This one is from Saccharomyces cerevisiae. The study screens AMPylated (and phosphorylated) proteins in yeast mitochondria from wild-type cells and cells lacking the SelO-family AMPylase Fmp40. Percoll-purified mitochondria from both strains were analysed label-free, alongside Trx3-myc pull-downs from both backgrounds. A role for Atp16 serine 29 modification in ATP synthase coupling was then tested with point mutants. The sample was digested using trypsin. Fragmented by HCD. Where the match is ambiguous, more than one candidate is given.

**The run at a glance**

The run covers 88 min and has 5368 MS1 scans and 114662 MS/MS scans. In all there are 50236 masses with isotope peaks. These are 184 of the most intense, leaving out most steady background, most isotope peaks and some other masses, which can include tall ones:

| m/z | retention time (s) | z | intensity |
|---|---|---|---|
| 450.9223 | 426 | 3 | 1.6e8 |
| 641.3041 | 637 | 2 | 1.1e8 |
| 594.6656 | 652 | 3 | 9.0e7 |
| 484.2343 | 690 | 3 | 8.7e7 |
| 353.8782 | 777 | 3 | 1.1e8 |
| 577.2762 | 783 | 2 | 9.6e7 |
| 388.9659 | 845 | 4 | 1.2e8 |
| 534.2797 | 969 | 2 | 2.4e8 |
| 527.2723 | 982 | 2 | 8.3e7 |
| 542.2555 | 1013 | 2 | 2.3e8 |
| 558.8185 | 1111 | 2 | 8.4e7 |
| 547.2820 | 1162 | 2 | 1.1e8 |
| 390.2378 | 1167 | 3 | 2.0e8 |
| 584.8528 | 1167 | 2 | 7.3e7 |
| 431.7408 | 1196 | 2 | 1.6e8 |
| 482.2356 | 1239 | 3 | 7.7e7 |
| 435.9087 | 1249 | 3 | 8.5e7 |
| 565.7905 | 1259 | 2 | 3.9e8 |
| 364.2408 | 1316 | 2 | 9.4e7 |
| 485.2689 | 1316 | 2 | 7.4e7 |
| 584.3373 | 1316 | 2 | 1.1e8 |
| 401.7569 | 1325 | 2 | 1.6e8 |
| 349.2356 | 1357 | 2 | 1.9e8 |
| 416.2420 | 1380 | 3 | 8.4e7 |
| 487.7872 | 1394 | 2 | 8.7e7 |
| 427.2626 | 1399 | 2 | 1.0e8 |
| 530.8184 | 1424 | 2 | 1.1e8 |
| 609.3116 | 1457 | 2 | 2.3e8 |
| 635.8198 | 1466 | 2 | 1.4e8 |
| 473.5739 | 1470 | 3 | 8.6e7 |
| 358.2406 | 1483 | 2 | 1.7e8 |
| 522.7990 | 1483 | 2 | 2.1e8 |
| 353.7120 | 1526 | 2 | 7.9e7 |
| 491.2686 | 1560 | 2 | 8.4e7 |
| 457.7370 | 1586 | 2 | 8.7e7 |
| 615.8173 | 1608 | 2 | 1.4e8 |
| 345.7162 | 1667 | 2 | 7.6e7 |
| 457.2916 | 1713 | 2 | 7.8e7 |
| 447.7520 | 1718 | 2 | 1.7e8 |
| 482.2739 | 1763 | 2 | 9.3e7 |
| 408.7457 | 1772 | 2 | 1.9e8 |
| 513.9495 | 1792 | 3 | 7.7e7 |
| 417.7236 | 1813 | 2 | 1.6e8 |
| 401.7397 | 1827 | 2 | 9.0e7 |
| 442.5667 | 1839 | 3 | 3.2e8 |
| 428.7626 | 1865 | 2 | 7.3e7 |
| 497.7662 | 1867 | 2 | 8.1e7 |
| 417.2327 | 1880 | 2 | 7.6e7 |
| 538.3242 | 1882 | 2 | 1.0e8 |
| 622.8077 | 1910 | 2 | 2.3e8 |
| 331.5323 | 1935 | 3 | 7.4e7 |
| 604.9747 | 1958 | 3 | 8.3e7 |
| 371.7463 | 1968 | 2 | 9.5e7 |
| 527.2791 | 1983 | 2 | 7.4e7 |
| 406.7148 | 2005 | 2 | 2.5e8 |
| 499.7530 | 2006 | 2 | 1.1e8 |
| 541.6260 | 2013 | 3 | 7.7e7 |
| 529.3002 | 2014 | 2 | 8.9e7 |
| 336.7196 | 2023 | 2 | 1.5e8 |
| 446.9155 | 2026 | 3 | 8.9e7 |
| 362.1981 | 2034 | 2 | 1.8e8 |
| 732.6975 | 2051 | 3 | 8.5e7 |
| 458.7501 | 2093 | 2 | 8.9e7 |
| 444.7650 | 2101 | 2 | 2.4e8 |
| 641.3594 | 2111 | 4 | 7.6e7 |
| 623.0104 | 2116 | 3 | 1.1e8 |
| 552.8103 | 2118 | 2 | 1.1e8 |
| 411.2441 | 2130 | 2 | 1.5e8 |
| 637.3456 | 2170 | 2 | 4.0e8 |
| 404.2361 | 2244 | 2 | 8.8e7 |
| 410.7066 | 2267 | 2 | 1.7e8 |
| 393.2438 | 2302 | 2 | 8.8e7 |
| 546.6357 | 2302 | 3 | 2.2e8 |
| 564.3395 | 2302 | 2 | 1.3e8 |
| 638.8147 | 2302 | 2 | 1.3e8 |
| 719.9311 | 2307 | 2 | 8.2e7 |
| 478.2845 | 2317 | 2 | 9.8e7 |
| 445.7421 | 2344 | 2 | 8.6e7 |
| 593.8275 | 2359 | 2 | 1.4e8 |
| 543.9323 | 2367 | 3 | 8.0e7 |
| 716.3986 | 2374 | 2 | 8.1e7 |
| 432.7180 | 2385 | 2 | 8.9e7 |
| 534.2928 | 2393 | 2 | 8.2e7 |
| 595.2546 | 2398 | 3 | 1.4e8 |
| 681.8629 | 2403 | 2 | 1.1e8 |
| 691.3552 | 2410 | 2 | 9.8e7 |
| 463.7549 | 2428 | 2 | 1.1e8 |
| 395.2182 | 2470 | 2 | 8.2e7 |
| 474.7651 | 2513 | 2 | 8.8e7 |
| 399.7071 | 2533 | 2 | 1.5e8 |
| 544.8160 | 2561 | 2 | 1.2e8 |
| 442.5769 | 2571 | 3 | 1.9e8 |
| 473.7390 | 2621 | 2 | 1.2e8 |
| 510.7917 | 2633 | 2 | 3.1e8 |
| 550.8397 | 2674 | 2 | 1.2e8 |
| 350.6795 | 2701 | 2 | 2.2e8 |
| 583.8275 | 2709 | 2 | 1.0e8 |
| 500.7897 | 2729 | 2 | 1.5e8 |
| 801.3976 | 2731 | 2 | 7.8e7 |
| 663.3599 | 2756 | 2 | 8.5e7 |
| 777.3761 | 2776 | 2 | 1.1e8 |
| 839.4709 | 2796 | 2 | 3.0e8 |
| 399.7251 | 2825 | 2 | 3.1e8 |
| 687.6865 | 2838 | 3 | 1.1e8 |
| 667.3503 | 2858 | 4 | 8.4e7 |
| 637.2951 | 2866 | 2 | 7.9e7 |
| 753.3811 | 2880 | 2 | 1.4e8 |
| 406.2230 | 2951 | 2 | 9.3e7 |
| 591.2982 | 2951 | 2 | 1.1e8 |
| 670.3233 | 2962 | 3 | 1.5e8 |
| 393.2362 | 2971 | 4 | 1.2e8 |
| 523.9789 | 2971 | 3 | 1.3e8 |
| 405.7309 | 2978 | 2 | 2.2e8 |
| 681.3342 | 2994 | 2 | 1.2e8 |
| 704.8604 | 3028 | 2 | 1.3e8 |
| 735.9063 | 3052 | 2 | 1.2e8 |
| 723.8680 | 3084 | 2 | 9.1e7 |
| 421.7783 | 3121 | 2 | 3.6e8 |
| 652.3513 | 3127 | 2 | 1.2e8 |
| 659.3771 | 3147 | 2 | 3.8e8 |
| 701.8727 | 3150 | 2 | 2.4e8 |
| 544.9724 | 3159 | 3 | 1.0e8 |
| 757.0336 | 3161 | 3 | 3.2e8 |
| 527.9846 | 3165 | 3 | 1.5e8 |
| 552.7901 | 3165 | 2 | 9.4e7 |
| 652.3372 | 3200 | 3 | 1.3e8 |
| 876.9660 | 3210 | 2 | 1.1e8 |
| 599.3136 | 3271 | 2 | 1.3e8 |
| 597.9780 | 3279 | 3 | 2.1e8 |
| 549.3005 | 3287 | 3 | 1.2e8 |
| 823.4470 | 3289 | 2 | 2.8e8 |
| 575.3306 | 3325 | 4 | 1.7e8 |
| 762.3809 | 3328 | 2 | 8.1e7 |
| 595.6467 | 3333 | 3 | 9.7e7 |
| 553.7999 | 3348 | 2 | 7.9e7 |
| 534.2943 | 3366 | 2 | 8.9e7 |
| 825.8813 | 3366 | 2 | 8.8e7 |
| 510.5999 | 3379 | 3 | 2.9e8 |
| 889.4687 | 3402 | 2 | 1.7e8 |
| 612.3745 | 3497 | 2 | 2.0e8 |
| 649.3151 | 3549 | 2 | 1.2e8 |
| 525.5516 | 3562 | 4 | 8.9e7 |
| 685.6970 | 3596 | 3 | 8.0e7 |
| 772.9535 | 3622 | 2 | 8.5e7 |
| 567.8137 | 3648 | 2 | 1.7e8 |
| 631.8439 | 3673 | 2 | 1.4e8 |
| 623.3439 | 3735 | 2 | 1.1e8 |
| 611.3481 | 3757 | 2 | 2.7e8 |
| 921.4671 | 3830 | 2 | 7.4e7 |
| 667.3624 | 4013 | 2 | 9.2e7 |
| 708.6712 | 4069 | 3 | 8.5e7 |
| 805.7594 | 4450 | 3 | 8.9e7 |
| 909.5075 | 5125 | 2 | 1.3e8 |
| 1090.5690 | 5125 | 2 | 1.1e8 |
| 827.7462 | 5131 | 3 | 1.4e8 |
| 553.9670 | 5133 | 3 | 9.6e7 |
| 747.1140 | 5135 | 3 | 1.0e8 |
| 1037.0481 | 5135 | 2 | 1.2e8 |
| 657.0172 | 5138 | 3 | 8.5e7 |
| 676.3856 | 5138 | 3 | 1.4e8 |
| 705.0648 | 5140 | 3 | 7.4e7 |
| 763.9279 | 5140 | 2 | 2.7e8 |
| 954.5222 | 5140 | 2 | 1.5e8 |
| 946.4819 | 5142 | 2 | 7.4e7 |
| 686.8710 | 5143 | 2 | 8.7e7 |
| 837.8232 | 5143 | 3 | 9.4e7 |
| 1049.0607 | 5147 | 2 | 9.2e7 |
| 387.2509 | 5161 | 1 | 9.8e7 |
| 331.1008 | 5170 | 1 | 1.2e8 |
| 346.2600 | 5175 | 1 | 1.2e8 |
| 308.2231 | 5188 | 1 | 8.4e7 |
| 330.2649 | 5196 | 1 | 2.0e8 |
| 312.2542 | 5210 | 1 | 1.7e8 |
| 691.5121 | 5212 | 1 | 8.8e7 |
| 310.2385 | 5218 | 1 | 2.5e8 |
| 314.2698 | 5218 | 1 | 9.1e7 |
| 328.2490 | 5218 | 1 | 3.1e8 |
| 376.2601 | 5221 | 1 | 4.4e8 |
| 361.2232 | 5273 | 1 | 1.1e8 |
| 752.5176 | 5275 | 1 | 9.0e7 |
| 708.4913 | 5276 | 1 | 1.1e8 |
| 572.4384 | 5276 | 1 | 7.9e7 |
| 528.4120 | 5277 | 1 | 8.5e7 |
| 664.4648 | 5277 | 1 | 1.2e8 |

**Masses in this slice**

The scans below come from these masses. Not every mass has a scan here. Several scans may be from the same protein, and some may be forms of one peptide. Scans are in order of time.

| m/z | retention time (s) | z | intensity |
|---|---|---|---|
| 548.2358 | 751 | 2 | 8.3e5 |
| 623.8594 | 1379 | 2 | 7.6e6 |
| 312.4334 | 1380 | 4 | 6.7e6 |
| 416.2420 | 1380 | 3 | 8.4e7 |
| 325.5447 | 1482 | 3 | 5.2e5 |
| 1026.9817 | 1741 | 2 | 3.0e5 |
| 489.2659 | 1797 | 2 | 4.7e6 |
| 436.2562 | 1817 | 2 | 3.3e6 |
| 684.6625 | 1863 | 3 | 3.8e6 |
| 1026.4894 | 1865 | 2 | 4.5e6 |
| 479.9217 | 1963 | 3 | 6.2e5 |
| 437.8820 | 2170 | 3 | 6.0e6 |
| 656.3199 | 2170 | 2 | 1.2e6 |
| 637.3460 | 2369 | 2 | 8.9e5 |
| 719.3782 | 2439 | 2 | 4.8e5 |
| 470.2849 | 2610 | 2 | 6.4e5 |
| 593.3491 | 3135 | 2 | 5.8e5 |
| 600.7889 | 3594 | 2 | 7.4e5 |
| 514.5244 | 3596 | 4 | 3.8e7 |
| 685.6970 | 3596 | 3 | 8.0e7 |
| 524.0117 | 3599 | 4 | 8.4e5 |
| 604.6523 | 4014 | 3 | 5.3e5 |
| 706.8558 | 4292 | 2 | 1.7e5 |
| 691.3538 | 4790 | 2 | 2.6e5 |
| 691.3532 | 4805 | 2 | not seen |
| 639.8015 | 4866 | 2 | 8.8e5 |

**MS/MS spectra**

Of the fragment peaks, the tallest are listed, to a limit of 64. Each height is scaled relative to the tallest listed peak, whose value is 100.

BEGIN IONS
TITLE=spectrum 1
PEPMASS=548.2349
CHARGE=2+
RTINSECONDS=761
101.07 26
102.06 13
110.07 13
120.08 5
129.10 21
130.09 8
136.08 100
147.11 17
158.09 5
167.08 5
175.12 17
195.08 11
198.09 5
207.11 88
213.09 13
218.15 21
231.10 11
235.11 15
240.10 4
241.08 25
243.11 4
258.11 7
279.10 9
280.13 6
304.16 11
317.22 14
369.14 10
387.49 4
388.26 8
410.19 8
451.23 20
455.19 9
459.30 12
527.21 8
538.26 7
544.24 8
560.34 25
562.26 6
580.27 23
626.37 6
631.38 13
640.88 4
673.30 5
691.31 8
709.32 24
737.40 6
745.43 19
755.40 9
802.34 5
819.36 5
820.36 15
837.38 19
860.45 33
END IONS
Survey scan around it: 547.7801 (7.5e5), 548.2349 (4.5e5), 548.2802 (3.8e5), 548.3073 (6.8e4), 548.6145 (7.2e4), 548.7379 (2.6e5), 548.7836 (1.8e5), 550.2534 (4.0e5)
Matched peaks: 175.12 [y1 +R], 304.16 [y2 +E], 451.23 [y3 +F], 580.27 [y4 +E], 709.32 [y5 +E], 837.38 [y6 +Q], 158.09 [y1-NH3], 562.26 [y4-H2O], 691.31 [y5-H2O], 819.36 [y6-H2O], 820.36 [y6-NH3], 410.19 [y6-H2O^2+], 241.08 [b2-H2O], 369.14 [b3-H2O], 102.06 [a1], 231.10 [a2], 101.07 [imm. Q], 120.08 [imm. F]
Rank 1: EEQEEFER (confidence 99%)
From: Succinate dehydrogenase assembly factor 4, mitochondrial (SDH8, P38345)

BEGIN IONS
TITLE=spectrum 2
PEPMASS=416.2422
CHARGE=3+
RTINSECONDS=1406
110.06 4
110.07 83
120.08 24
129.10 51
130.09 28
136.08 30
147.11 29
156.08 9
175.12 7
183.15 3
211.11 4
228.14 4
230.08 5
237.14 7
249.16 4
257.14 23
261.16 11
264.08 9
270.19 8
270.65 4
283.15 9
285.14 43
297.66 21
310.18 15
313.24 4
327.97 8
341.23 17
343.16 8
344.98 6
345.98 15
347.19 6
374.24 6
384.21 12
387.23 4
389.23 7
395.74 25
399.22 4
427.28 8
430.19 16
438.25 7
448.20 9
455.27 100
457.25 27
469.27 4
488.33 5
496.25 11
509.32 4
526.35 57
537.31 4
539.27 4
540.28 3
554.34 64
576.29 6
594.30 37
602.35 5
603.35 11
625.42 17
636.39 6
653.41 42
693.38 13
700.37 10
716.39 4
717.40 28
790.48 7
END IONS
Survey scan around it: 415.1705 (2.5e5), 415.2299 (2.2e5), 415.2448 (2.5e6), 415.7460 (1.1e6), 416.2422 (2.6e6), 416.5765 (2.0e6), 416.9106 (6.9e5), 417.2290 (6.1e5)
Matched peaks: 147.11 [y1 +K], 310.18 [y2 +Y], 457.25 [y3 +F], 594.30 [y4 +H], 297.66 [y4^2+], 693.38 [y5 +V], 347.19 [y5^2+], 270.19 [b2 +RI], 341.23 [b3 +A], 455.27 [b4 +N], 228.14 [b4^2+], 554.34 [b5 +V], 653.41 [b6 +V], 790.48 [b7 +H], 395.74 [b7^2+], 469.27 [b8^2+ +F], 129.10 [y1-H2O], 130.09 [y1-NH3], 576.29 [y4-H2O], 438.25 [b4-NH3], 537.31 [b5-NH3], 636.39 [b6-NH3], 387.23 [b7-NH3^2+], 313.24 [a3], 427.28 [a4], 526.35 [a5], 625.42 [a6], 237.14 [int. VH], 257.14 [int. HF-CO], 285.14 [int. HF], 384.21 [int. VHF], 448.20 [int. HFY], 110.07 [imm. H], 120.08 [imm. F], 136.08 [imm. Y]
Rank 1: RIANVVHFYK (confidence 99%)
From: ATP synthase subunit f, mitochondrial (ATP17, Q06405)

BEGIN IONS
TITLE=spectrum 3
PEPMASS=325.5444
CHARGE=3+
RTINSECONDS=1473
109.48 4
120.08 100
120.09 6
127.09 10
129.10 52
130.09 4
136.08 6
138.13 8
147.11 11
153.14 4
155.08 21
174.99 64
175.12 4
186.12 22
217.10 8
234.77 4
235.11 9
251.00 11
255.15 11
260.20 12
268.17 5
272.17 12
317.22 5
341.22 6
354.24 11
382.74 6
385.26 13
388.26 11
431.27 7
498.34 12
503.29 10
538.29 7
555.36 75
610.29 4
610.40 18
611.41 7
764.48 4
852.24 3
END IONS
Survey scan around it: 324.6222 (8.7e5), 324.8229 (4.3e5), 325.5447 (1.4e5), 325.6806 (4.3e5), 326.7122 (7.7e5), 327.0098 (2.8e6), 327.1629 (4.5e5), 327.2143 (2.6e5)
Matched peaks: 175.12 [y1 +R], 272.17 [y2 +P], 385.26 [y3 +L], 354.24 [y6^2+ +PPK], 764.48 [y7 +G], 382.74 [y7^2+], 431.27 [y8^2+ +P], 268.17 [b3 +IPG], 255.15 [y2-NH3]
Rank 1: IPGPPKLPR (confidence 99%)
From: Succinate dehydrogenase assembly factor 4, mitochondrial (SDH8, P38345)

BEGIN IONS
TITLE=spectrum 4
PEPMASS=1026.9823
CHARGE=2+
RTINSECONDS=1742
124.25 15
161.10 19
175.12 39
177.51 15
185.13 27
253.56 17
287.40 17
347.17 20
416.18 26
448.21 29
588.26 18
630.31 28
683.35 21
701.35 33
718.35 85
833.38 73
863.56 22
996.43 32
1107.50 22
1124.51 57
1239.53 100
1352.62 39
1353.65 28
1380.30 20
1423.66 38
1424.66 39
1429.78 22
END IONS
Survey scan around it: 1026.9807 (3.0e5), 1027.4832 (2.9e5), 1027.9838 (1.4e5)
Matched peaks: 175.12 [y1 +R], 347.17 [y3 +GD], 448.21 [y4 +T], 718.35 [y7 +AQA], 833.38 [y8 +N[Deamidated]], 996.43 [y9 +Y], 1124.51 [y10 +Q], 1239.53 [y11 +D], 1352.62 [y12 +I], 1423.66 [y13 +A], 185.13 [b2 +IA], 630.31 [b6], 701.35 [b7 +A], 1107.50 [y10-NH3], 683.35 [b7-H2O], 416.18 [int. SQEA], 1424.66 [y13 13C]
Rank 1: IATSQEAIDQYN[Deamidated]AQATGDR (confidence 99%)
From: Succinate dehydrogenase assembly factor 4, mitochondrial (SDH8, P38345)

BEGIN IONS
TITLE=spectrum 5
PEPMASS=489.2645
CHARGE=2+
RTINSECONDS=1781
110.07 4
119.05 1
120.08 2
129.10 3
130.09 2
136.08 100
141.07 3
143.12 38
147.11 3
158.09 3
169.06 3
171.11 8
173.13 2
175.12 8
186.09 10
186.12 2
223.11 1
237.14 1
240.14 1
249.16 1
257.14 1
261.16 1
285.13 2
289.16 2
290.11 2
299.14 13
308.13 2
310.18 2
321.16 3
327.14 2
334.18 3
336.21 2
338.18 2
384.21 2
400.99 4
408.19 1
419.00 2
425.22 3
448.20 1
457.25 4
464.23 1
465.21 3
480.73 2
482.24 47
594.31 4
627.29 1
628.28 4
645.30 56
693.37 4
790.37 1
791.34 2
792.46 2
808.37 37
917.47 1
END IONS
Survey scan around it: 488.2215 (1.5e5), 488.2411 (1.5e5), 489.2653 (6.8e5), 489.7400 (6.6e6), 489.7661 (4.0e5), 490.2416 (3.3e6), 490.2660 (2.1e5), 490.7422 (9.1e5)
Against scan 2, the neutral mass is about 269.19 Da lighter. The peaks in common include scan 2's y1, y2, y3, y4 and y5. Shifted by that mass: scan 2's b4 to 186.09 (b2 here).
Matched peaks: 147.11 [y1 +K], 310.18 [y2 +Y], 457.25 [y3 +F], 594.31 [y4 +H], 693.37 [y5 +V], 792.46 [y6 +V], 186.09 [b2 +AN], 129.10 [y1-H2O], 130.09 [y1-NH3], 169.06 [b2-NH3], 158.09 [a2], 336.21 [int. VVH], 384.21 [int. VHF], 448.20 [int. HFY], 110.07 [imm. H], 120.08 [imm. F], 136.08 [imm. Y]
Rank 1: ANVVHFYK (confidence 90%)
From: ATP synthase subunit f, mitochondrial (ATP17, Q06405)

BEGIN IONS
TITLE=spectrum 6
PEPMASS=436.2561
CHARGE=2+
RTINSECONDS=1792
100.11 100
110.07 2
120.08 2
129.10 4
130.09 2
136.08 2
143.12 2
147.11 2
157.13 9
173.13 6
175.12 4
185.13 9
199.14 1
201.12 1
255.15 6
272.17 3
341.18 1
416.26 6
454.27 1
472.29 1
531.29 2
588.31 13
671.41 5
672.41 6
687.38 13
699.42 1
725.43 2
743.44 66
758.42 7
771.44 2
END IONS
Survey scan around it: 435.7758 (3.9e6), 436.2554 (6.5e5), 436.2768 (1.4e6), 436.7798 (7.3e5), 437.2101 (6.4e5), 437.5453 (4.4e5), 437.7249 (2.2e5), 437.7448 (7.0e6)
Matched peaks: 175.12 [y1 +R], 416.26 [y4 +GIA], 531.29 [y5 +D], 588.31 [y6 +G], 687.38 [y7 +V], 758.42 [y8 +A], 185.13 [b2 +LA], 157.13 [a2]
Rank 1: LAVGDGIAR (confidence 99%)
From: ATP synthase subunit alpha, mitochondrial (ATP1, P07251)

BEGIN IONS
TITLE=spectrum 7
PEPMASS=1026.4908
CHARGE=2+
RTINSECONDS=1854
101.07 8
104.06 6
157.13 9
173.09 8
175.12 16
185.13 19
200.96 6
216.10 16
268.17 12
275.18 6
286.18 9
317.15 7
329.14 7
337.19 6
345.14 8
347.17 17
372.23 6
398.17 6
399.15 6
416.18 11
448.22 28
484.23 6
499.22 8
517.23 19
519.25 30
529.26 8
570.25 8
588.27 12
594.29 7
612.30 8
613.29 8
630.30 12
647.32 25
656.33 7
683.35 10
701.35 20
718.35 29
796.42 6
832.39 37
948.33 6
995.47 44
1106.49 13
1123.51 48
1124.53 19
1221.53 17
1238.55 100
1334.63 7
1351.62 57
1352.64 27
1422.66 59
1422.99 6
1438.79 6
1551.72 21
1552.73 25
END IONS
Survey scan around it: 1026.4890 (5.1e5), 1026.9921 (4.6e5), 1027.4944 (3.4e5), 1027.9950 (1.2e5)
Compared with scan 4, this peptide measures about 0.98 Da lighter. Shared peaks include scan 4's b2, b6, b7, y1, y3, y4 and y7. Shifted by that mass: scan 4's y8 to 832.39, y9 to 995.47, y10 to 1123.51, y11 to 1238.55, y12 to 1351.62.
Matched peaks: 175.12 [y1 +R], 347.17 [y3 +GD], 448.22 [y4 +T], 519.25 [y5 +A], 647.32 [y6 +Q], 718.35 [y7 +A], 832.39 [y8 +N], 995.47 [y9 +Y], 1123.51 [y10 +Q], 1238.55 [y11 +D], 1351.62 [y12 +I], 1422.66 [y13 +A], 1551.72 [y14 +E], 185.13 [b2 +IA], 286.18 [b3 +T], 630.30 [b6 +SQE], 701.35 [b7 +A], 1334.63 [b12], 1106.49 [y10-NH3], 1221.53 [y11-NH3], 268.17 [b3-H2O], 612.30 [b6-H2O], 613.29 [b6-NH3], 683.35 [b7-H2O], 796.42 [b8-H2O], 157.13 [a2], 173.09 [int. AT], 216.10 [int. SQ], 345.14 [int. SQE], 416.18 [int. SQEA], 101.07 [imm. Q], 1552.73 [y14 13C]
Rank 1: IATSQEAIDQYNAQATGDR (confidence 99%)
From: Succinate dehydrogenase assembly factor 4, mitochondrial (SDH8, P38345)

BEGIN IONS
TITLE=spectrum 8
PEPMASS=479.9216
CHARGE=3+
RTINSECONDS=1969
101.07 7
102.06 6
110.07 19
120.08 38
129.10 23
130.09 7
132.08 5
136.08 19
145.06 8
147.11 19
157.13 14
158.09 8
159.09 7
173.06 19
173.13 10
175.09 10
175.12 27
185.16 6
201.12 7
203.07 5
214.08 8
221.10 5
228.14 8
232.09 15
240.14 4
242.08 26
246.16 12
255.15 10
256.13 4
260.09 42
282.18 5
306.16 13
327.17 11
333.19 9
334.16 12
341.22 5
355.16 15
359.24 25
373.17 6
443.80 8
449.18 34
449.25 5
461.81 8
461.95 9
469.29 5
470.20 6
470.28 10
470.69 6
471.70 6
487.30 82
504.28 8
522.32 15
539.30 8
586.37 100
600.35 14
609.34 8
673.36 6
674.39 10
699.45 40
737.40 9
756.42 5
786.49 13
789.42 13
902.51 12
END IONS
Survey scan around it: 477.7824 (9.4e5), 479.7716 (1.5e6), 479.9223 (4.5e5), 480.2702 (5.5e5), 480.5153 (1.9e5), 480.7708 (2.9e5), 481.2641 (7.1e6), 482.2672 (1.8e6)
Matched peaks: 175.12 [y1 +R], 504.28 [y4 +ELS], 674.39 [y6 +GI], 789.42 [y7 +D], 902.51 [y8 +L], 228.14 [b3 +AGV], 158.09 [y1-NH3], 600.35 [y5-NH3], 101.07 [a2], 102.06 [imm. E], 110.07 [imm. H]
Rank 1: AGVNGHLDGIELSR (confidence 85%)
From: ATP synthase subunit alpha, mitochondrial (ATP1, P07251)

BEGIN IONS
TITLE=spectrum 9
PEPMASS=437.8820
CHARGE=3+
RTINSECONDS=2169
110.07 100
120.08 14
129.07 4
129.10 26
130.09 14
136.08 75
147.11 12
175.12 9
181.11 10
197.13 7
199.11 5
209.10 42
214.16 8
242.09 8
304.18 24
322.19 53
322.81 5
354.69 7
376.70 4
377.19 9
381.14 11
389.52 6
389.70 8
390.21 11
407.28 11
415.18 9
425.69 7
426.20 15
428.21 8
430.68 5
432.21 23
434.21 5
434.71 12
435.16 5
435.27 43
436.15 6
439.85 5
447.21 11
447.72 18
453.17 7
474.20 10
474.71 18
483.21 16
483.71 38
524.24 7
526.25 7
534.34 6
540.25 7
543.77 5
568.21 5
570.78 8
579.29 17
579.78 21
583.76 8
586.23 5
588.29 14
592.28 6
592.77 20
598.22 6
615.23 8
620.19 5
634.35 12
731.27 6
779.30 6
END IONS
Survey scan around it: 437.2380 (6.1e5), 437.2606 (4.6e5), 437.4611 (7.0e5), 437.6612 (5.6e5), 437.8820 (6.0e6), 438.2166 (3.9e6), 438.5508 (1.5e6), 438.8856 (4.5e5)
Matched peaks: 147.11 [y1 +K], 615.23 [y5], 209.10 [b2 +HA], 322.19 [b3 +L], 435.27 [b4 +I], 534.34 [b5 +V], 425.69 [b7^2+ +YD[Cation:Ca]], 483.21 [b8^2+ +D], 129.10 [y1-H2O], 130.09 [y1-NH3], 381.14 [y6-NH3^2+], 430.68 [y7-NH3^2+], 543.77 [y9-NH3^2+], 304.18 [b3-H2O], 474.20 [b8-H2O^2+], 181.11 [a2], 407.28 [a4], 432.21 [prec-NH3^3+], 110.07 [imm. H], 136.08 [imm. Y]
Rank 1: HALIVYDDLSK, carrying a calcium ion in place of two protons (+37.947 Da) at an undetermined site (confidence 90%)
From: ATP synthase subunit alpha, mitochondrial (ATP1, P07251)

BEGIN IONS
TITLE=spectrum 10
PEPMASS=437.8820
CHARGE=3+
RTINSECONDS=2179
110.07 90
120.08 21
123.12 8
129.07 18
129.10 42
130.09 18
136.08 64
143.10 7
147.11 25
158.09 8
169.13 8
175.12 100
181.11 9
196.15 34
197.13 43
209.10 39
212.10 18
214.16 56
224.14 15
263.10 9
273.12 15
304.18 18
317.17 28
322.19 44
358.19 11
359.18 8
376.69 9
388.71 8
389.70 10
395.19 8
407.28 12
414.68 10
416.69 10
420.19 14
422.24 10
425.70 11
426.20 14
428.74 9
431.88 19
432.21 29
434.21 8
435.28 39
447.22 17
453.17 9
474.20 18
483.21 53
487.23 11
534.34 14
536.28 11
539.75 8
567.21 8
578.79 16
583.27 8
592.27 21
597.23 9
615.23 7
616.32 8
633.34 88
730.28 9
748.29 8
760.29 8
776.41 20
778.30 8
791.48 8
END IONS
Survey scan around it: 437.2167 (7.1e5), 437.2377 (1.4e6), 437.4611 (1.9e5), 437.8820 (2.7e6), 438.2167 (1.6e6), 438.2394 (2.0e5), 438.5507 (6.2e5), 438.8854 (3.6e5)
The same precursor as scan 9 and at about the same time. A modification may sit on another residue here, which would move the fragments between the two sites. Recurring here: scan 9's b2, b3, b4, b5, b8^2+, y1 and y5.
Matched peaks: 147.11 [y1 +K], 615.23 [y5], 778.30 [y6 +Y], 209.10 [b2 +HA], 322.19 [b3 +L], 435.28 [b4 +I], 534.34 [b5 +V], 483.21 [b8^2+ +YDD[Cation:Ca]], 539.75 [b9^2+ +L], 583.27 [b10^2+ +S], 129.10 [y1-H2O], 130.09 [y1-NH3], 597.23 [y5-H2O], 760.29 [y6-H2O], 578.79 [y10-H2O^2+], 304.18 [b3-H2O], 474.20 [b8-H2O^2+], 181.11 [a2], 407.28 [a4], 431.88 [prec-H2O^3+], 432.21 [prec-NH3^3+], 110.07 [imm. H], 136.08 [imm. Y]
Rank 1: HALIVYDDLSK plus a calcium ion in place of two protons (+37.947 Da), site not determined (confidence 90%)
From: ATP synthase subunit alpha, mitochondrial (ATP1, P07251)

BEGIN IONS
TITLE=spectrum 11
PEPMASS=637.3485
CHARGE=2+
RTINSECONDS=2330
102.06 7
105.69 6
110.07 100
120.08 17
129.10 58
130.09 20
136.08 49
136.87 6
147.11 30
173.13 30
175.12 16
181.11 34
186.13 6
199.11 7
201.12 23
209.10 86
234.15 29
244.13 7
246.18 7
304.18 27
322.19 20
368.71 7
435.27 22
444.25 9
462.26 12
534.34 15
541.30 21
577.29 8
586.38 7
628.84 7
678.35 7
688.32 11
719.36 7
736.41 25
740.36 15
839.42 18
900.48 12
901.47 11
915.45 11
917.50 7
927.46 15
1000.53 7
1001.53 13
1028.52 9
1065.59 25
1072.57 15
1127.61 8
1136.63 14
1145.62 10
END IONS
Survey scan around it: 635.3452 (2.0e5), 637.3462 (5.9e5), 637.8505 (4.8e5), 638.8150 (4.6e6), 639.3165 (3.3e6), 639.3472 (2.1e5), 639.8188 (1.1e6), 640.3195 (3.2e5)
Relative to scan 9, the neutral mass is about 37.94 Da lighter. Recurring here: that scan's b2, b3, b4, b5 and y1. Moved by the same mass: that scan's y5 to 577.29.
Matched peaks: 147.11 [y1 +K], 234.15 [y2 +S], 462.26 [y4 +DL], 577.29 [y5 +D], 740.36 [y6 +Y], 839.42 [y7 +V], 1065.59 [y9 +LI], 1136.63 [y10 +A], 209.10 [b2 +HA], 322.19 [b3 +L], 435.27 [b4 +I], 534.34 [b5 +V], 927.46 [b8 +YDD], 129.10 [y1-H2O], 130.09 [y1-NH3], 444.25 [y4-H2O], 304.18 [b3-H2O], 181.11 [a2], 628.84 [prec-NH3^2+], 173.13 [int. LS-CO], 201.12 [int. LS], 110.07 [imm. H], 136.08 [imm. Y]
Rank 1: HALIVYDDLSK (confidence 99%)
From: ATP synthase subunit alpha, mitochondrial (ATP1, P07251)
Probable co-eluting peptide: KDLTDDINLVK, 2+, precursor 637.36. Ions: 244.13 [b2], 246.18 [y2], 688.32 [b6], 915.45 [b8], 917.50 [y8], 1127.61 [b10], 1145.62 [y10]

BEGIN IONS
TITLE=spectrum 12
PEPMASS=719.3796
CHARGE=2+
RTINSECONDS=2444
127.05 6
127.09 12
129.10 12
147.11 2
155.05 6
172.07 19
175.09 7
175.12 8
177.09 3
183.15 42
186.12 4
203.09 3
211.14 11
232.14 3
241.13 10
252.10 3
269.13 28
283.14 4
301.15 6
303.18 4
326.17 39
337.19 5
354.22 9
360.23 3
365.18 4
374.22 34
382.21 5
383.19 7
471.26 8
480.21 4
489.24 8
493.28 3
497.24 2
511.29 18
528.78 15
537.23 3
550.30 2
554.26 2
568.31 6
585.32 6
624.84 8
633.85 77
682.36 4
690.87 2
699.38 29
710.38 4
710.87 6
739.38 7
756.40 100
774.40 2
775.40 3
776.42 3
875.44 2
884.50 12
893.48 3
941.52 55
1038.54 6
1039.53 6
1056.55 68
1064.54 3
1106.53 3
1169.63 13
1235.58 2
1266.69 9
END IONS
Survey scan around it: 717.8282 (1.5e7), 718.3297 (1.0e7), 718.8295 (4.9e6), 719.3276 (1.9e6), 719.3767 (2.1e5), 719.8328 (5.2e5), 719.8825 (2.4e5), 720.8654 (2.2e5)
Matched peaks: 175.12 [y1 +R], 232.14 [y2 +G], 303.18 [y3 +A], 374.22 [y4 +A], 489.24 [y5 +D], 699.38 [y7 +PI], 756.40 [y8 +G], 884.50 [y9 +K], 941.52 [y10 +G], 471.26 [y10^2+], 1056.55 [y11 +D], 528.78 [y11^2+], 1169.63 [y12 +I], 585.32 [y12^2+], 1266.69 [y13 +P], 633.85 [y13^2+], 690.87 [y14^2+ +N], 172.07 [b2 +GN], 269.13 [b3 +P], 382.21 [b4 +I], 497.24 [b5 +D], 554.26 [b6 +G], 682.36 [b7 +K], 739.38 [b8 +G], 1064.54 [b11 +PID], 1038.54 [y11-H2O], 1039.53 [y11-NH3], 624.84 [y13-H2O^2+], 155.05 [b2-NH3], 252.10 [b3-NH3], 365.18 [b4-NH3], 480.21 [b5-NH3], 537.23 [b6-NH3], 241.13 [a3], 354.22 [a4], 710.38 [prec-H2O^2+], 710.87 [prec-NH3^2+], 183.15 [int. PI-CO], 186.12 [int. GK], 211.14 [int. PI], 301.15 [int. DGK], 326.17 [int. PID], 383.19 [int. PIDG], 511.29 [int. PIDGK], 568.31 [int. PIDGKG]
Rank 1: GNPIDGKGPIDAAGR (confidence 99%)
From: ATP synthase subunit alpha, mitochondrial (ATP1, P07251)

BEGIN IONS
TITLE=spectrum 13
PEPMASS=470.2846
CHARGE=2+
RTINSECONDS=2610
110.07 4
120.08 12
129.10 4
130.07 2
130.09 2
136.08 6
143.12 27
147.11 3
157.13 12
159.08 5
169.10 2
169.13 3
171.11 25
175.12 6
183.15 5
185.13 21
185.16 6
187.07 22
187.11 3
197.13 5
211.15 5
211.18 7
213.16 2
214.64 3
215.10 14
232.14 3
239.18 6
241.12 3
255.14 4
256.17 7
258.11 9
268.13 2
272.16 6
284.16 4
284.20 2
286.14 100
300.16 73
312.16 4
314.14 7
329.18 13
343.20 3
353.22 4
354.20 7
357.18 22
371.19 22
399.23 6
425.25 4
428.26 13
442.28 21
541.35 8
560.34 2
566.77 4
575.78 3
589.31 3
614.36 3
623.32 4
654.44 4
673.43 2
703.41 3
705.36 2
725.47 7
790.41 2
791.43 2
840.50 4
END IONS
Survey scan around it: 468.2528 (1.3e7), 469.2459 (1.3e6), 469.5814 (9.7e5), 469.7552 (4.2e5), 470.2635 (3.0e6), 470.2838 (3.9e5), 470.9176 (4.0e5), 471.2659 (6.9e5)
Matched peaks: 175.12 [y1 +R], 232.14 [y2 +G], 442.28 [y4 +PI], 541.35 [y5 +V], 654.44 [y6 +L], 725.47 [y7 +A], 840.50 [y8 +D], 215.10 [b2 +VD], 286.14 [b3 +A], 399.23 [b4 +L], 425.25 [y4-NH3], 268.13 [b3-H2O], 187.11 [a2], 284.20 [int. ALV], 300.16 [int. DAL]
Rank 1: VDALVPIGR (confidence 99%)
From: ATP synthase subunit alpha, mitochondrial (ATP1, P07251)

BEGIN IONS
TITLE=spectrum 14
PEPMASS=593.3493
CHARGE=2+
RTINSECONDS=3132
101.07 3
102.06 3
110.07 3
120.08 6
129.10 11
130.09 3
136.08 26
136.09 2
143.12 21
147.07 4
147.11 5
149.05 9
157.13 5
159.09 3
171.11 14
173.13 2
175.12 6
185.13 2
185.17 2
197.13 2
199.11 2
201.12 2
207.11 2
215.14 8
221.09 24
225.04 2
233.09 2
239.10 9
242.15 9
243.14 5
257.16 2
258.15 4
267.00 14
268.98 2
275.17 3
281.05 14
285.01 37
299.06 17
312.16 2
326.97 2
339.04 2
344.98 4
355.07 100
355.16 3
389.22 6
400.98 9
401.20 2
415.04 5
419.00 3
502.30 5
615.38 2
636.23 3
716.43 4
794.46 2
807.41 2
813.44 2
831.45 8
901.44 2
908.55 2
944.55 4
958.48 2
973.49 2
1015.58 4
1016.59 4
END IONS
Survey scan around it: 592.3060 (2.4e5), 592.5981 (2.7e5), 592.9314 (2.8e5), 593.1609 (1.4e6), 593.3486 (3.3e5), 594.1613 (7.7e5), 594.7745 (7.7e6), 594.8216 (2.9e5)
Matched peaks: 147.11 [y1 +K], 275.17 [y2 +Q], 389.22 [y3 +N], 502.30 [y4 +L], 615.38 [y5 +I], 716.43 [y6 +T], 944.55 [y8 +LD], 1015.58 [y9 +A], 171.11 [b2 +AV], 242.15 [b3 +A], 129.10 [y1-H2O], 130.09 [y1-NH3], 257.16 [y2-H2O], 258.15 [y2-NH3], 813.44 [y7-H2O], 143.12 [a2], 101.07 [imm. Q], 1016.59 [y9 13C]
Rank 1: AVALDTILNQK (confidence 99%)
From: ATP synthase subunit alpha, mitochondrial (ATP1, P07251)

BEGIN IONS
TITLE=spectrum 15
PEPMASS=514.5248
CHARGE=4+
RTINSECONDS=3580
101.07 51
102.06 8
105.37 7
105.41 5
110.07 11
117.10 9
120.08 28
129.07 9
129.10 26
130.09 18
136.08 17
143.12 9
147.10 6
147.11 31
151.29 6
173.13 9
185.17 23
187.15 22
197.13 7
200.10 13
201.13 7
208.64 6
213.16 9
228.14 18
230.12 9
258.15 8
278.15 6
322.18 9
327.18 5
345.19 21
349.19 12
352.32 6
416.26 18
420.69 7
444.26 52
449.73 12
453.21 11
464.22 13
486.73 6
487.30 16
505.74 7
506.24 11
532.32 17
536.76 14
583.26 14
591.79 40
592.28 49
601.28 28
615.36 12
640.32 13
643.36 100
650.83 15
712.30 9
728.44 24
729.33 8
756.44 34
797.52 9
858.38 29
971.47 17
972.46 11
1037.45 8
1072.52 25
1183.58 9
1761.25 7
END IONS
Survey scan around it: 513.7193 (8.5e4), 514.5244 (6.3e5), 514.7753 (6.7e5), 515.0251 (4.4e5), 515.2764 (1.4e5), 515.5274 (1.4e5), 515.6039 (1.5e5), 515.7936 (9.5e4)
Matched peaks: 147.11 [y1 +K], 278.15 [y2 +M], 349.19 [y3 +A], 464.22 [y4 +D], 601.28 [y5 +H], 729.33 [y6 +Q], 858.38 [y7 +E], 971.47 [y8 +L], 1072.52 [y9 +T], 536.76 [y9^2+], 345.19 [b3 +RST], 444.26 [b4 +V], 258.15 [b5^2+ +A], 643.36 [b6 +Q], 322.18 [b6^2+], 756.44 [b7 +L], 129.10 [y1-H2O], 130.09 [y1-NH3], 583.26 [y5-H2O], 712.30 [y6-NH3], 420.69 [y7-H2O^2+], 591.79 [y10-H2O^2+], 592.28 [y10-NH3^2+], 327.18 [b3-H2O], 416.26 [a4], 615.36 [a6], 728.44 [a7], 173.13 [int. TV-CO], 185.17 [int. LV-CO], 200.10 [int. AQ], 201.13 [int. TV], 213.16 [int. LV], 228.14 [int. VQ], 230.12 [int. QT], 101.07 [imm. Q], 102.06 [imm. E], 110.07 [imm. H]
Rank 1: RSTVAQLVQTLEQHDAMK (confidence 99%)
From: ATP synthase subunit alpha, mitochondrial (ATP1, P07251)

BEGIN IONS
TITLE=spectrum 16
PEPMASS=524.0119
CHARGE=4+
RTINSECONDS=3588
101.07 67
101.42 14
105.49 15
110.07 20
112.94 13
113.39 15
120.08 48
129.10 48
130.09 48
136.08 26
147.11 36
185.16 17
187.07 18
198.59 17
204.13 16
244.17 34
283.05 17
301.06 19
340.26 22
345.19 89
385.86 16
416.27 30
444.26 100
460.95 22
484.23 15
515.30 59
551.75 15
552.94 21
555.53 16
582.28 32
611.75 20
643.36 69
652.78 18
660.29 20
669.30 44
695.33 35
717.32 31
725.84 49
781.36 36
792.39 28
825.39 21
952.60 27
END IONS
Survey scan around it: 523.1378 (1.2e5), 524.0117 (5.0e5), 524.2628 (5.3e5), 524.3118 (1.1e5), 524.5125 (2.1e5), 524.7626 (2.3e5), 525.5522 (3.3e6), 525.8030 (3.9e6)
Matched peaks: 147.11 [y1 +K], 669.30 [y11^2+], 725.84 [y12^2+ +L], 484.23 [y12^3+], 825.39 [y14^2+ +AQ], 345.19 [b3 +RST], 444.26 [b4 +V], 515.30 [b5 +A], 643.36 [b6 +Q], 582.28 [b15^3+], 129.10 [y1-H2O], 130.09 [y1-NH3], 660.29 [y11-H2O^2+], 717.32 [y12-NH3^2+], 781.36 [y13-NH3^2+], 416.27 [a4], 187.07 [int. DA], 101.07 [imm. Q], 110.07 [imm. H]
Rank 1: RSTVAQLVQTLEQHDAMK with a calcium ion in place of two protons (+37.947 Da); the site is not settled (confidence 40%)
From: ATP synthase subunit alpha, mitochondrial (ATP1, P07251), if the peptide is right

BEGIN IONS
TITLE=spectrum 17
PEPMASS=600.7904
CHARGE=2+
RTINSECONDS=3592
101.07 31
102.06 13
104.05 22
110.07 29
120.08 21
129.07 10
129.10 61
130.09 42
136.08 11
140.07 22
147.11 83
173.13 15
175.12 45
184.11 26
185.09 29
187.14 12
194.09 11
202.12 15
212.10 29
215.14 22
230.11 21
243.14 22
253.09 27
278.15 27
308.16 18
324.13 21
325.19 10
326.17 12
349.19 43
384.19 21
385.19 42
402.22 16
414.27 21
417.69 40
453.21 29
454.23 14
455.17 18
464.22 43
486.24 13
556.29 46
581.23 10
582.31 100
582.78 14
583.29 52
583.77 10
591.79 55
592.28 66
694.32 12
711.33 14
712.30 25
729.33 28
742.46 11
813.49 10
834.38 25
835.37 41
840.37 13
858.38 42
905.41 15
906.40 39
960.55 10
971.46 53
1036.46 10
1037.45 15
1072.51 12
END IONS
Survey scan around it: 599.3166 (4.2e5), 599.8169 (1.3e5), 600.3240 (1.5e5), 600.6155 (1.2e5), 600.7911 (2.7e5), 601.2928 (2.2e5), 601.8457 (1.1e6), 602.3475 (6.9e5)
Compared with scan 15, this peptide measures about 854.50 Da lighter. The two peak together, so the shorter may have broken off the longer in the ion source. Shared peaks include scan 15's y1, y2, y3, y4, y6, y7, y8 and y9.
Matched peaks: 147.11 [y1 +K], 278.15 [y2 +M], 349.19 [y3 +A], 464.22 [y4 +D], 729.33 [y6 +QH], 858.38 [y7 +E], 971.46 [y8 +L], 486.24 [y8^2+], 1072.51 [y9 +T], 230.11 [b2 +QT], 129.10 [y1-H2O], 130.09 [y1-NH3], 711.33 [y6-H2O], 712.30 [y6-NH3], 840.37 [y7-H2O], 212.10 [b2-H2O], 325.19 [b3-H2O], 326.17 [b3-NH3], 454.23 [b4-H2O], 834.38 [b7-H2O], 835.37 [b7-NH3], 417.69 [b7-H2O^2+], 905.41 [b8-H2O], 906.40 [b8-NH3], 453.21 [b8-H2O^2+], 1036.46 [b9-H2O], 101.07 [a1], 202.12 [a2], 591.79 [prec-H2O^2+], 592.28 [prec-NH3^2+], 187.14 [int. TL-CO], 215.14 [int. TL], 243.14 [int. LE], 253.09 [int. HD], 324.13 [int. HDA], 455.17 [int. HDAM], 102.06 [imm. E], 104.05 [imm. M], 110.07 [imm. H]
Rank 1: QTLEQHDAMK (confidence 99%)
From: ATP synthase subunit alpha, mitochondrial (ATP1, P07251)

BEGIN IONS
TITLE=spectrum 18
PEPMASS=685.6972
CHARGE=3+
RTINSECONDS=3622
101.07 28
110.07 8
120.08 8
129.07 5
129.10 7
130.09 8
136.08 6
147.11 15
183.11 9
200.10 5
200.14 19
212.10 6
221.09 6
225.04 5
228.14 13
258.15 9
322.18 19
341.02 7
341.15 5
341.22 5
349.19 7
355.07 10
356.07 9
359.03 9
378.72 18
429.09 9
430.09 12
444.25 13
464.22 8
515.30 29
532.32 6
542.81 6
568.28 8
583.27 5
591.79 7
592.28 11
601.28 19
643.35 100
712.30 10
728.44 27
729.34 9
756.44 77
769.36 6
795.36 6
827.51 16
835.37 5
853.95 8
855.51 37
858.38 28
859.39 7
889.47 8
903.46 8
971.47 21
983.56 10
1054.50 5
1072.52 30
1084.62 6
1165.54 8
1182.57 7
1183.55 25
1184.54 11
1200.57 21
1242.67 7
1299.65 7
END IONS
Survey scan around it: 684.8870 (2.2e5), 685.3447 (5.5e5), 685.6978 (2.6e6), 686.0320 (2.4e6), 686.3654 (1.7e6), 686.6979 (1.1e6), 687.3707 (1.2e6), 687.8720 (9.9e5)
Same neutral mass as scan 15, in a different charge state. Recurring here: that scan's y1, y3, y4, y5, y6, y7, y8 and y9.
Matched peaks: 147.11 [y1 +K], 349.19 [y3 +AM], 464.22 [y4 +D], 601.28 [y5 +H], 729.34 [y6 +Q], 858.38 [y7 +E], 971.47 [y8 +L], 1072.52 [y9 +T], 1200.57 [y10 +Q], 1299.65 [y11 +V], 444.25 [b4], 515.30 [b5 +A], 258.15 [b5^2+], 643.35 [b6 +Q], 322.18 [b6^2+], 756.44 [b7 +L], 378.72 [b7^2+], 855.51 [b8 +V], 983.56 [b9 +Q], 1084.62 [b10 +T], 542.81 [b10^2+], 853.95 [b15^2+], 889.47 [b16^2+ +A], 129.10 [y1-H2O], 130.09 [y1-NH3], 583.27 [y5-H2O], 1054.50 [y9-H2O], 1182.57 [y10-H2O], 1183.55 [y10-NH3], 591.79 [y10-H2O^2+], 592.28 [y10-NH3^2+], 728.44 [a7], 827.51 [a8], 200.10 [int. AQ], 200.14 [int. VQ-CO], 228.14 [int. VQ], 341.22 [int. QLV], 101.07 [imm. Q], 110.07 [imm. H]
Rank 1: RSTVAQLVQTLEQHDAMK (confidence 99%)
From: ATP synthase subunit alpha, mitochondrial (ATP1, P07251)

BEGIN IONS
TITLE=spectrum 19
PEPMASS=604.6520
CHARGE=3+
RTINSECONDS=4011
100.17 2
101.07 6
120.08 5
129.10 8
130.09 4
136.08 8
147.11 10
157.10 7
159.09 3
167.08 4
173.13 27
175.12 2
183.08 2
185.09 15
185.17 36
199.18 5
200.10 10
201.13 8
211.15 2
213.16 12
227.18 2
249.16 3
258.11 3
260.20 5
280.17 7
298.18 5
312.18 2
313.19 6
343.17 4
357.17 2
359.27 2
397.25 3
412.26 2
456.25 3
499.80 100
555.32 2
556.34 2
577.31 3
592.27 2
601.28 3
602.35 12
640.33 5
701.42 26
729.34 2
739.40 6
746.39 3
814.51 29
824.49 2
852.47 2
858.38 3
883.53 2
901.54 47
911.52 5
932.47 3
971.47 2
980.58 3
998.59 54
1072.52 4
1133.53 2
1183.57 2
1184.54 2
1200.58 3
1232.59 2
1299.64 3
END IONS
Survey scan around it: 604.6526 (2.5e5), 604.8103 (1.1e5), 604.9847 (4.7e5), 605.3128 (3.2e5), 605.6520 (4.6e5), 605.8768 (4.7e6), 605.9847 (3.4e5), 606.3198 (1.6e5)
Against scan 18, this peptide measures about 243.14 Da lighter. Recurring here: scan 18's y1, y5, y6, y7, y8, y9, y10 and y11. Shifted by that mass: that scan's b4 to 201.13 (b2 here).
Matched peaks: 147.11 [y1 +K], 601.28 [y5], 729.34 [y6 +Q], 858.38 [y7 +E], 971.47 [y8 +L], 1072.52 [y9 +T], 1200.58 [y10 +Q], 1299.64 [y11 +V], 201.13 [b2 +TV], 129.10 [y1-H2O], 130.09 [y1-NH3], 1183.57 [y10-NH3], 592.27 [y10-NH3^2+], 173.13 [a2], 101.07 [imm. Q]
Rank 1: TVAQLVQTLEQHDAMK (confidence 90%)
From: ATP synthase subunit alpha, mitochondrial (ATP1, P07251)

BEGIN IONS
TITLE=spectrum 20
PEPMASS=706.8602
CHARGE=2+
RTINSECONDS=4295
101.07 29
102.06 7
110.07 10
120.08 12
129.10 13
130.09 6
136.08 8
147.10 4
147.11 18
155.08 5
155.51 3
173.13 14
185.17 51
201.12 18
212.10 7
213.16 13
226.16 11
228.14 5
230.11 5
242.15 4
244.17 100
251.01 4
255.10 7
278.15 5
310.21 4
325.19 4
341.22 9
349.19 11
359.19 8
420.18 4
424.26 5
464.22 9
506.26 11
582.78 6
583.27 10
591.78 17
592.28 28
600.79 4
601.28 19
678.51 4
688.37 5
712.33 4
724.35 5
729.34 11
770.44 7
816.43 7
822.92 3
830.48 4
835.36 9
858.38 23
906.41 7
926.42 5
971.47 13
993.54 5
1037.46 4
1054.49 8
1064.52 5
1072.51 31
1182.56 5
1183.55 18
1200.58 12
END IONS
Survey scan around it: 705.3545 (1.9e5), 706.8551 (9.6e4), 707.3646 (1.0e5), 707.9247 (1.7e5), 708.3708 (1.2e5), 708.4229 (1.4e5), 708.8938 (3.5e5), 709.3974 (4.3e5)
Compared with scan 17, the neutral mass is about 212.14 Da heavier. Shared peaks include scan 17's y1, y2, y3, y4, y6, y7, y8 and y9.
Matched peaks: 147.11 [y1 +K], 278.15 [y2 +M], 349.19 [y3 +A], 464.22 [y4 +D], 601.28 [y5 +H], 729.34 [y6 +Q], 858.38 [y7 +E], 971.47 [y8 +L], 1072.51 [y9 +T], 1200.58 [y10 +Q], 600.79 [y10^2+], 213.16 [b2 +LV], 341.22 [b3 +Q], 129.10 [y1-H2O], 130.09 [y1-NH3], 583.27 [y5-H2O], 1054.49 [y9-H2O], 1182.56 [y10-H2O], 1183.55 [y10-NH3], 591.78 [y10-H2O^2+], 592.28 [y10-NH3^2+], 424.26 [b4-H2O], 185.17 [a2], 212.10 [int. QT-H2O], 228.14 [int. VQ], 230.11 [int. QT], 101.07 [imm. Q], 102.06 [imm. E], 110.07 [imm. H]
Rank 1: LVQTLEQHDAMK (confidence 90%)
From: ATP synthase subunit alpha, mitochondrial (ATP1, P07251)

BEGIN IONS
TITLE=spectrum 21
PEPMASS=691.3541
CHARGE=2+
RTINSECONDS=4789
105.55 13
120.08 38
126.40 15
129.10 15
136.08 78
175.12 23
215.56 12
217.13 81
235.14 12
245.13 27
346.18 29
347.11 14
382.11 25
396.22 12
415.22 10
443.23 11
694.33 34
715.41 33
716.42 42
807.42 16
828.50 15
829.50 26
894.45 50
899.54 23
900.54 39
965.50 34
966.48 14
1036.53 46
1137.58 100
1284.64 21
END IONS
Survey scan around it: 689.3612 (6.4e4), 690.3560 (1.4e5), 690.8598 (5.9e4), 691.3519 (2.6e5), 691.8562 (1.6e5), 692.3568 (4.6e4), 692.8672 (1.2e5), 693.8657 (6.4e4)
Matched peaks: 175.12 [y1 +R], 694.33 [y5], 807.42 [y6 +I], 894.45 [y7 +S], 965.50 [y8 +A], 1036.53 [y9 +A], 1137.58 [y10 +T], 1284.64 [y11 +F], 245.13 [b2 +PF], 346.18 [b3 +T], 217.13 [a2], 120.08 [imm. F]
Rank 1: PFTAASIGEWFR (confidence 99%)
From: ATP synthase subunit alpha, mitochondrial (ATP1, P07251)

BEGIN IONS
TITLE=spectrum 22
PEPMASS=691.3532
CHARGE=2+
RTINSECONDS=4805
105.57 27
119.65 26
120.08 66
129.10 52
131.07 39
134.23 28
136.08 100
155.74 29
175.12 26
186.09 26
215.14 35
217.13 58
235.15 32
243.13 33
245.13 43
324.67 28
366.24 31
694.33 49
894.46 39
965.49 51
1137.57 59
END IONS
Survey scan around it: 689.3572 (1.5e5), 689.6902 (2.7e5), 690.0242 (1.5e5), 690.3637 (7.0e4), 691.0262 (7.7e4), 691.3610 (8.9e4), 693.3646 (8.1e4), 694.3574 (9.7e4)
The same precursor as scan 21 and at about the same time. Shared peaks include scan 21's b2, y1, y5, y7, y8 and y10.
Matched peaks: 175.12 [y1 +R], 694.33 [y5], 894.46 [y7 +SI], 965.49 [y8 +A], 1137.57 [y10 +TA], 245.13 [b2 +PF], 217.13 [a2], 120.08 [imm. F]
Rank 1: PFTAASIGEWFR (confidence 90%)
From: ATP synthase subunit alpha, mitochondrial (ATP1, P07251)

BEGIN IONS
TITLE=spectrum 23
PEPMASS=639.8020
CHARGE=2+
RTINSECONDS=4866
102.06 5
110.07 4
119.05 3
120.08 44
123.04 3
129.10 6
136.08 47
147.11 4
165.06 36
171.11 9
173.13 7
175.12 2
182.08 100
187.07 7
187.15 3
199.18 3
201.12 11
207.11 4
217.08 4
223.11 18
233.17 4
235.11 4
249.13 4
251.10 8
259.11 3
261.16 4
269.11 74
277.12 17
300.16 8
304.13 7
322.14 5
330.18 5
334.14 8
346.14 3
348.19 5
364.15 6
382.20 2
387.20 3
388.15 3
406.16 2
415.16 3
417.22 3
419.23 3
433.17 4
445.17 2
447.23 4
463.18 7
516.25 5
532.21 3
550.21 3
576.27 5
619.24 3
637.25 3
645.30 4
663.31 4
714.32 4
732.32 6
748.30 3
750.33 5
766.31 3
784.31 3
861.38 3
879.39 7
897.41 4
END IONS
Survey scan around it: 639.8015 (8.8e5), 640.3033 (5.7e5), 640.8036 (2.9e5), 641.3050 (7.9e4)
Matched peaks: 182.08 [y1 +Y], 269.11 [y2 +S], 382.20 [y3 +L], 171.11 [b2 +IG], 300.16 [b3 +E], 447.23 [b4 +F], 576.27 [b5 +E], 750.33 [b7 +SS], 897.41 [b8 +F], 251.10 [y2-H2O], 645.30 [b6-H2O], 732.32 [b7-H2O], 879.39 [b8-H2O], 419.23 [a4], 173.13 [int. LS-CO], 187.07 [int. GE], 201.12 [int. LS], 207.11 [int. SF-CO], 217.08 [int. ES], 233.17 [int. FL-CO], 235.11 [int. SF], 249.13 [int. EF-CO], 259.11 [int. EF-H2O], 261.16 [int. FL], 277.12 [int. EF], 304.13 [int. SSF-H2O], 322.14 [int. SSF], 330.18 [int. SFL-H2O], 334.14 [int. GEF], 348.19 [int. SFL], 388.15 [int. EFE-H2O], 406.16 [int. EFE], 463.18 [int. GEFE], 102.06 [imm. E], 120.08 [imm. F], 136.08 [imm. Y]
Rank 1: IGEFESSFLSY (confidence 99%)
From: ATP synthase subunit alpha, mitochondrial (ATP1, P07251)

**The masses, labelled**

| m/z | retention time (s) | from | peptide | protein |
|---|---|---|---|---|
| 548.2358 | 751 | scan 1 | EEQEEFER | SDH8 |
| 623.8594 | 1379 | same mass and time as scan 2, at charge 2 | RIANVVHFYK | ATP17 |
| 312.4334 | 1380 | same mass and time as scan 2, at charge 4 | RIANVVHFYK | ATP17 |
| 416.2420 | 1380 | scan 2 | RIANVVHFYK | ATP17 |
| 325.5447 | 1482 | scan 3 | IPGPPKLPR | SDH8 |
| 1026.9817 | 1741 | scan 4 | IATSQEAIDQYN[Deamidated]AQATGDR | SDH8 |
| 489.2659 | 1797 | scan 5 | ANVVHFYK | ATP17 |
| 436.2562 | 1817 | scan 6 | LAVGDGIAR | ATP1 |
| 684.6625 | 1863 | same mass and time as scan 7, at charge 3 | IATSQEAIDQYNAQATGDR | SDH8 |
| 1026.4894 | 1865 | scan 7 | IATSQEAIDQYNAQATGDR | SDH8 |
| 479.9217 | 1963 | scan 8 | AGVNGHLDGIELSR | ATP1 |
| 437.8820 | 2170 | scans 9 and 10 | HALIVYDDLSK and a calcium ion in place of two protons (+37.947 Da), position not fixed by the fragments | ATP1 |
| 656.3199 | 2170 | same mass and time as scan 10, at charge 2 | HALIVYDDLSK plus a calcium ion in place of two protons (+37.947 Da), site not determined | ATP1 |
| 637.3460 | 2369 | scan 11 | HALIVYDDLSK | ATP1 |
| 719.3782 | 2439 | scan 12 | GNPIDGKGPIDAAGR | ATP1 |
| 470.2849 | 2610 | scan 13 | VDALVPIGR | ATP1 |
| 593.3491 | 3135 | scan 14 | AVALDTILNQK | ATP1 |
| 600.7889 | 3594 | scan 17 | QTLEQHDAMK | ATP1 |
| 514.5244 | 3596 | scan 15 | RSTVAQLVQTLEQHDAMK | ATP1 |
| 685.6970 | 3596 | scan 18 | RSTVAQLVQTLEQHDAMK | ATP1 |
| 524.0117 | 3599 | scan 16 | RSTVAQLVQTLEQHDAMK with a calcium ion in place of two protons (+37.947 Da) (unlocalised) (only a guess) | ATP1, if the peptide is right |
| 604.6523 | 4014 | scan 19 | TVAQLVQTLEQHDAMK | ATP1 |
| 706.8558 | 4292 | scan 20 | LVQTLEQHDAMK | ATP1 |
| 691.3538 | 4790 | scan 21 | PFTAASIGEWFR | ATP1 |
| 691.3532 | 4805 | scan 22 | PFTAASIGEWFR | ATP1 |
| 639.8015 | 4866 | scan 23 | IGEFESSFLSY | ATP1 |

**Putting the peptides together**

- Scans 1, 3, 4 and 7: 3 peptides of Succinate dehydrogenase assembly factor 4, mitochondrial (SDH8, P38345). These scans cover residues 38-54 and 58-76 of its 138 residues.
- Scans 2 and 5: 2 peptides of ATP synthase subunit f, mitochondrial (ATP17, Q06405). These scans cover residues 29-38 of its 101 residues.
- Scans 6, 8, 9, 10, 11, 12, 13, 14, 15, 17, 18, 19, 20, 21, 22 and 23: 12 peptides of ATP synthase subunit alpha, mitochondrial (ATP1, P07251). These scans cover residues 69-77, 149-163, 190-198, 214-224, 247-264, 284-295, 300-310 and 484-508 of its 545 residues. Scan 16 may belong here too.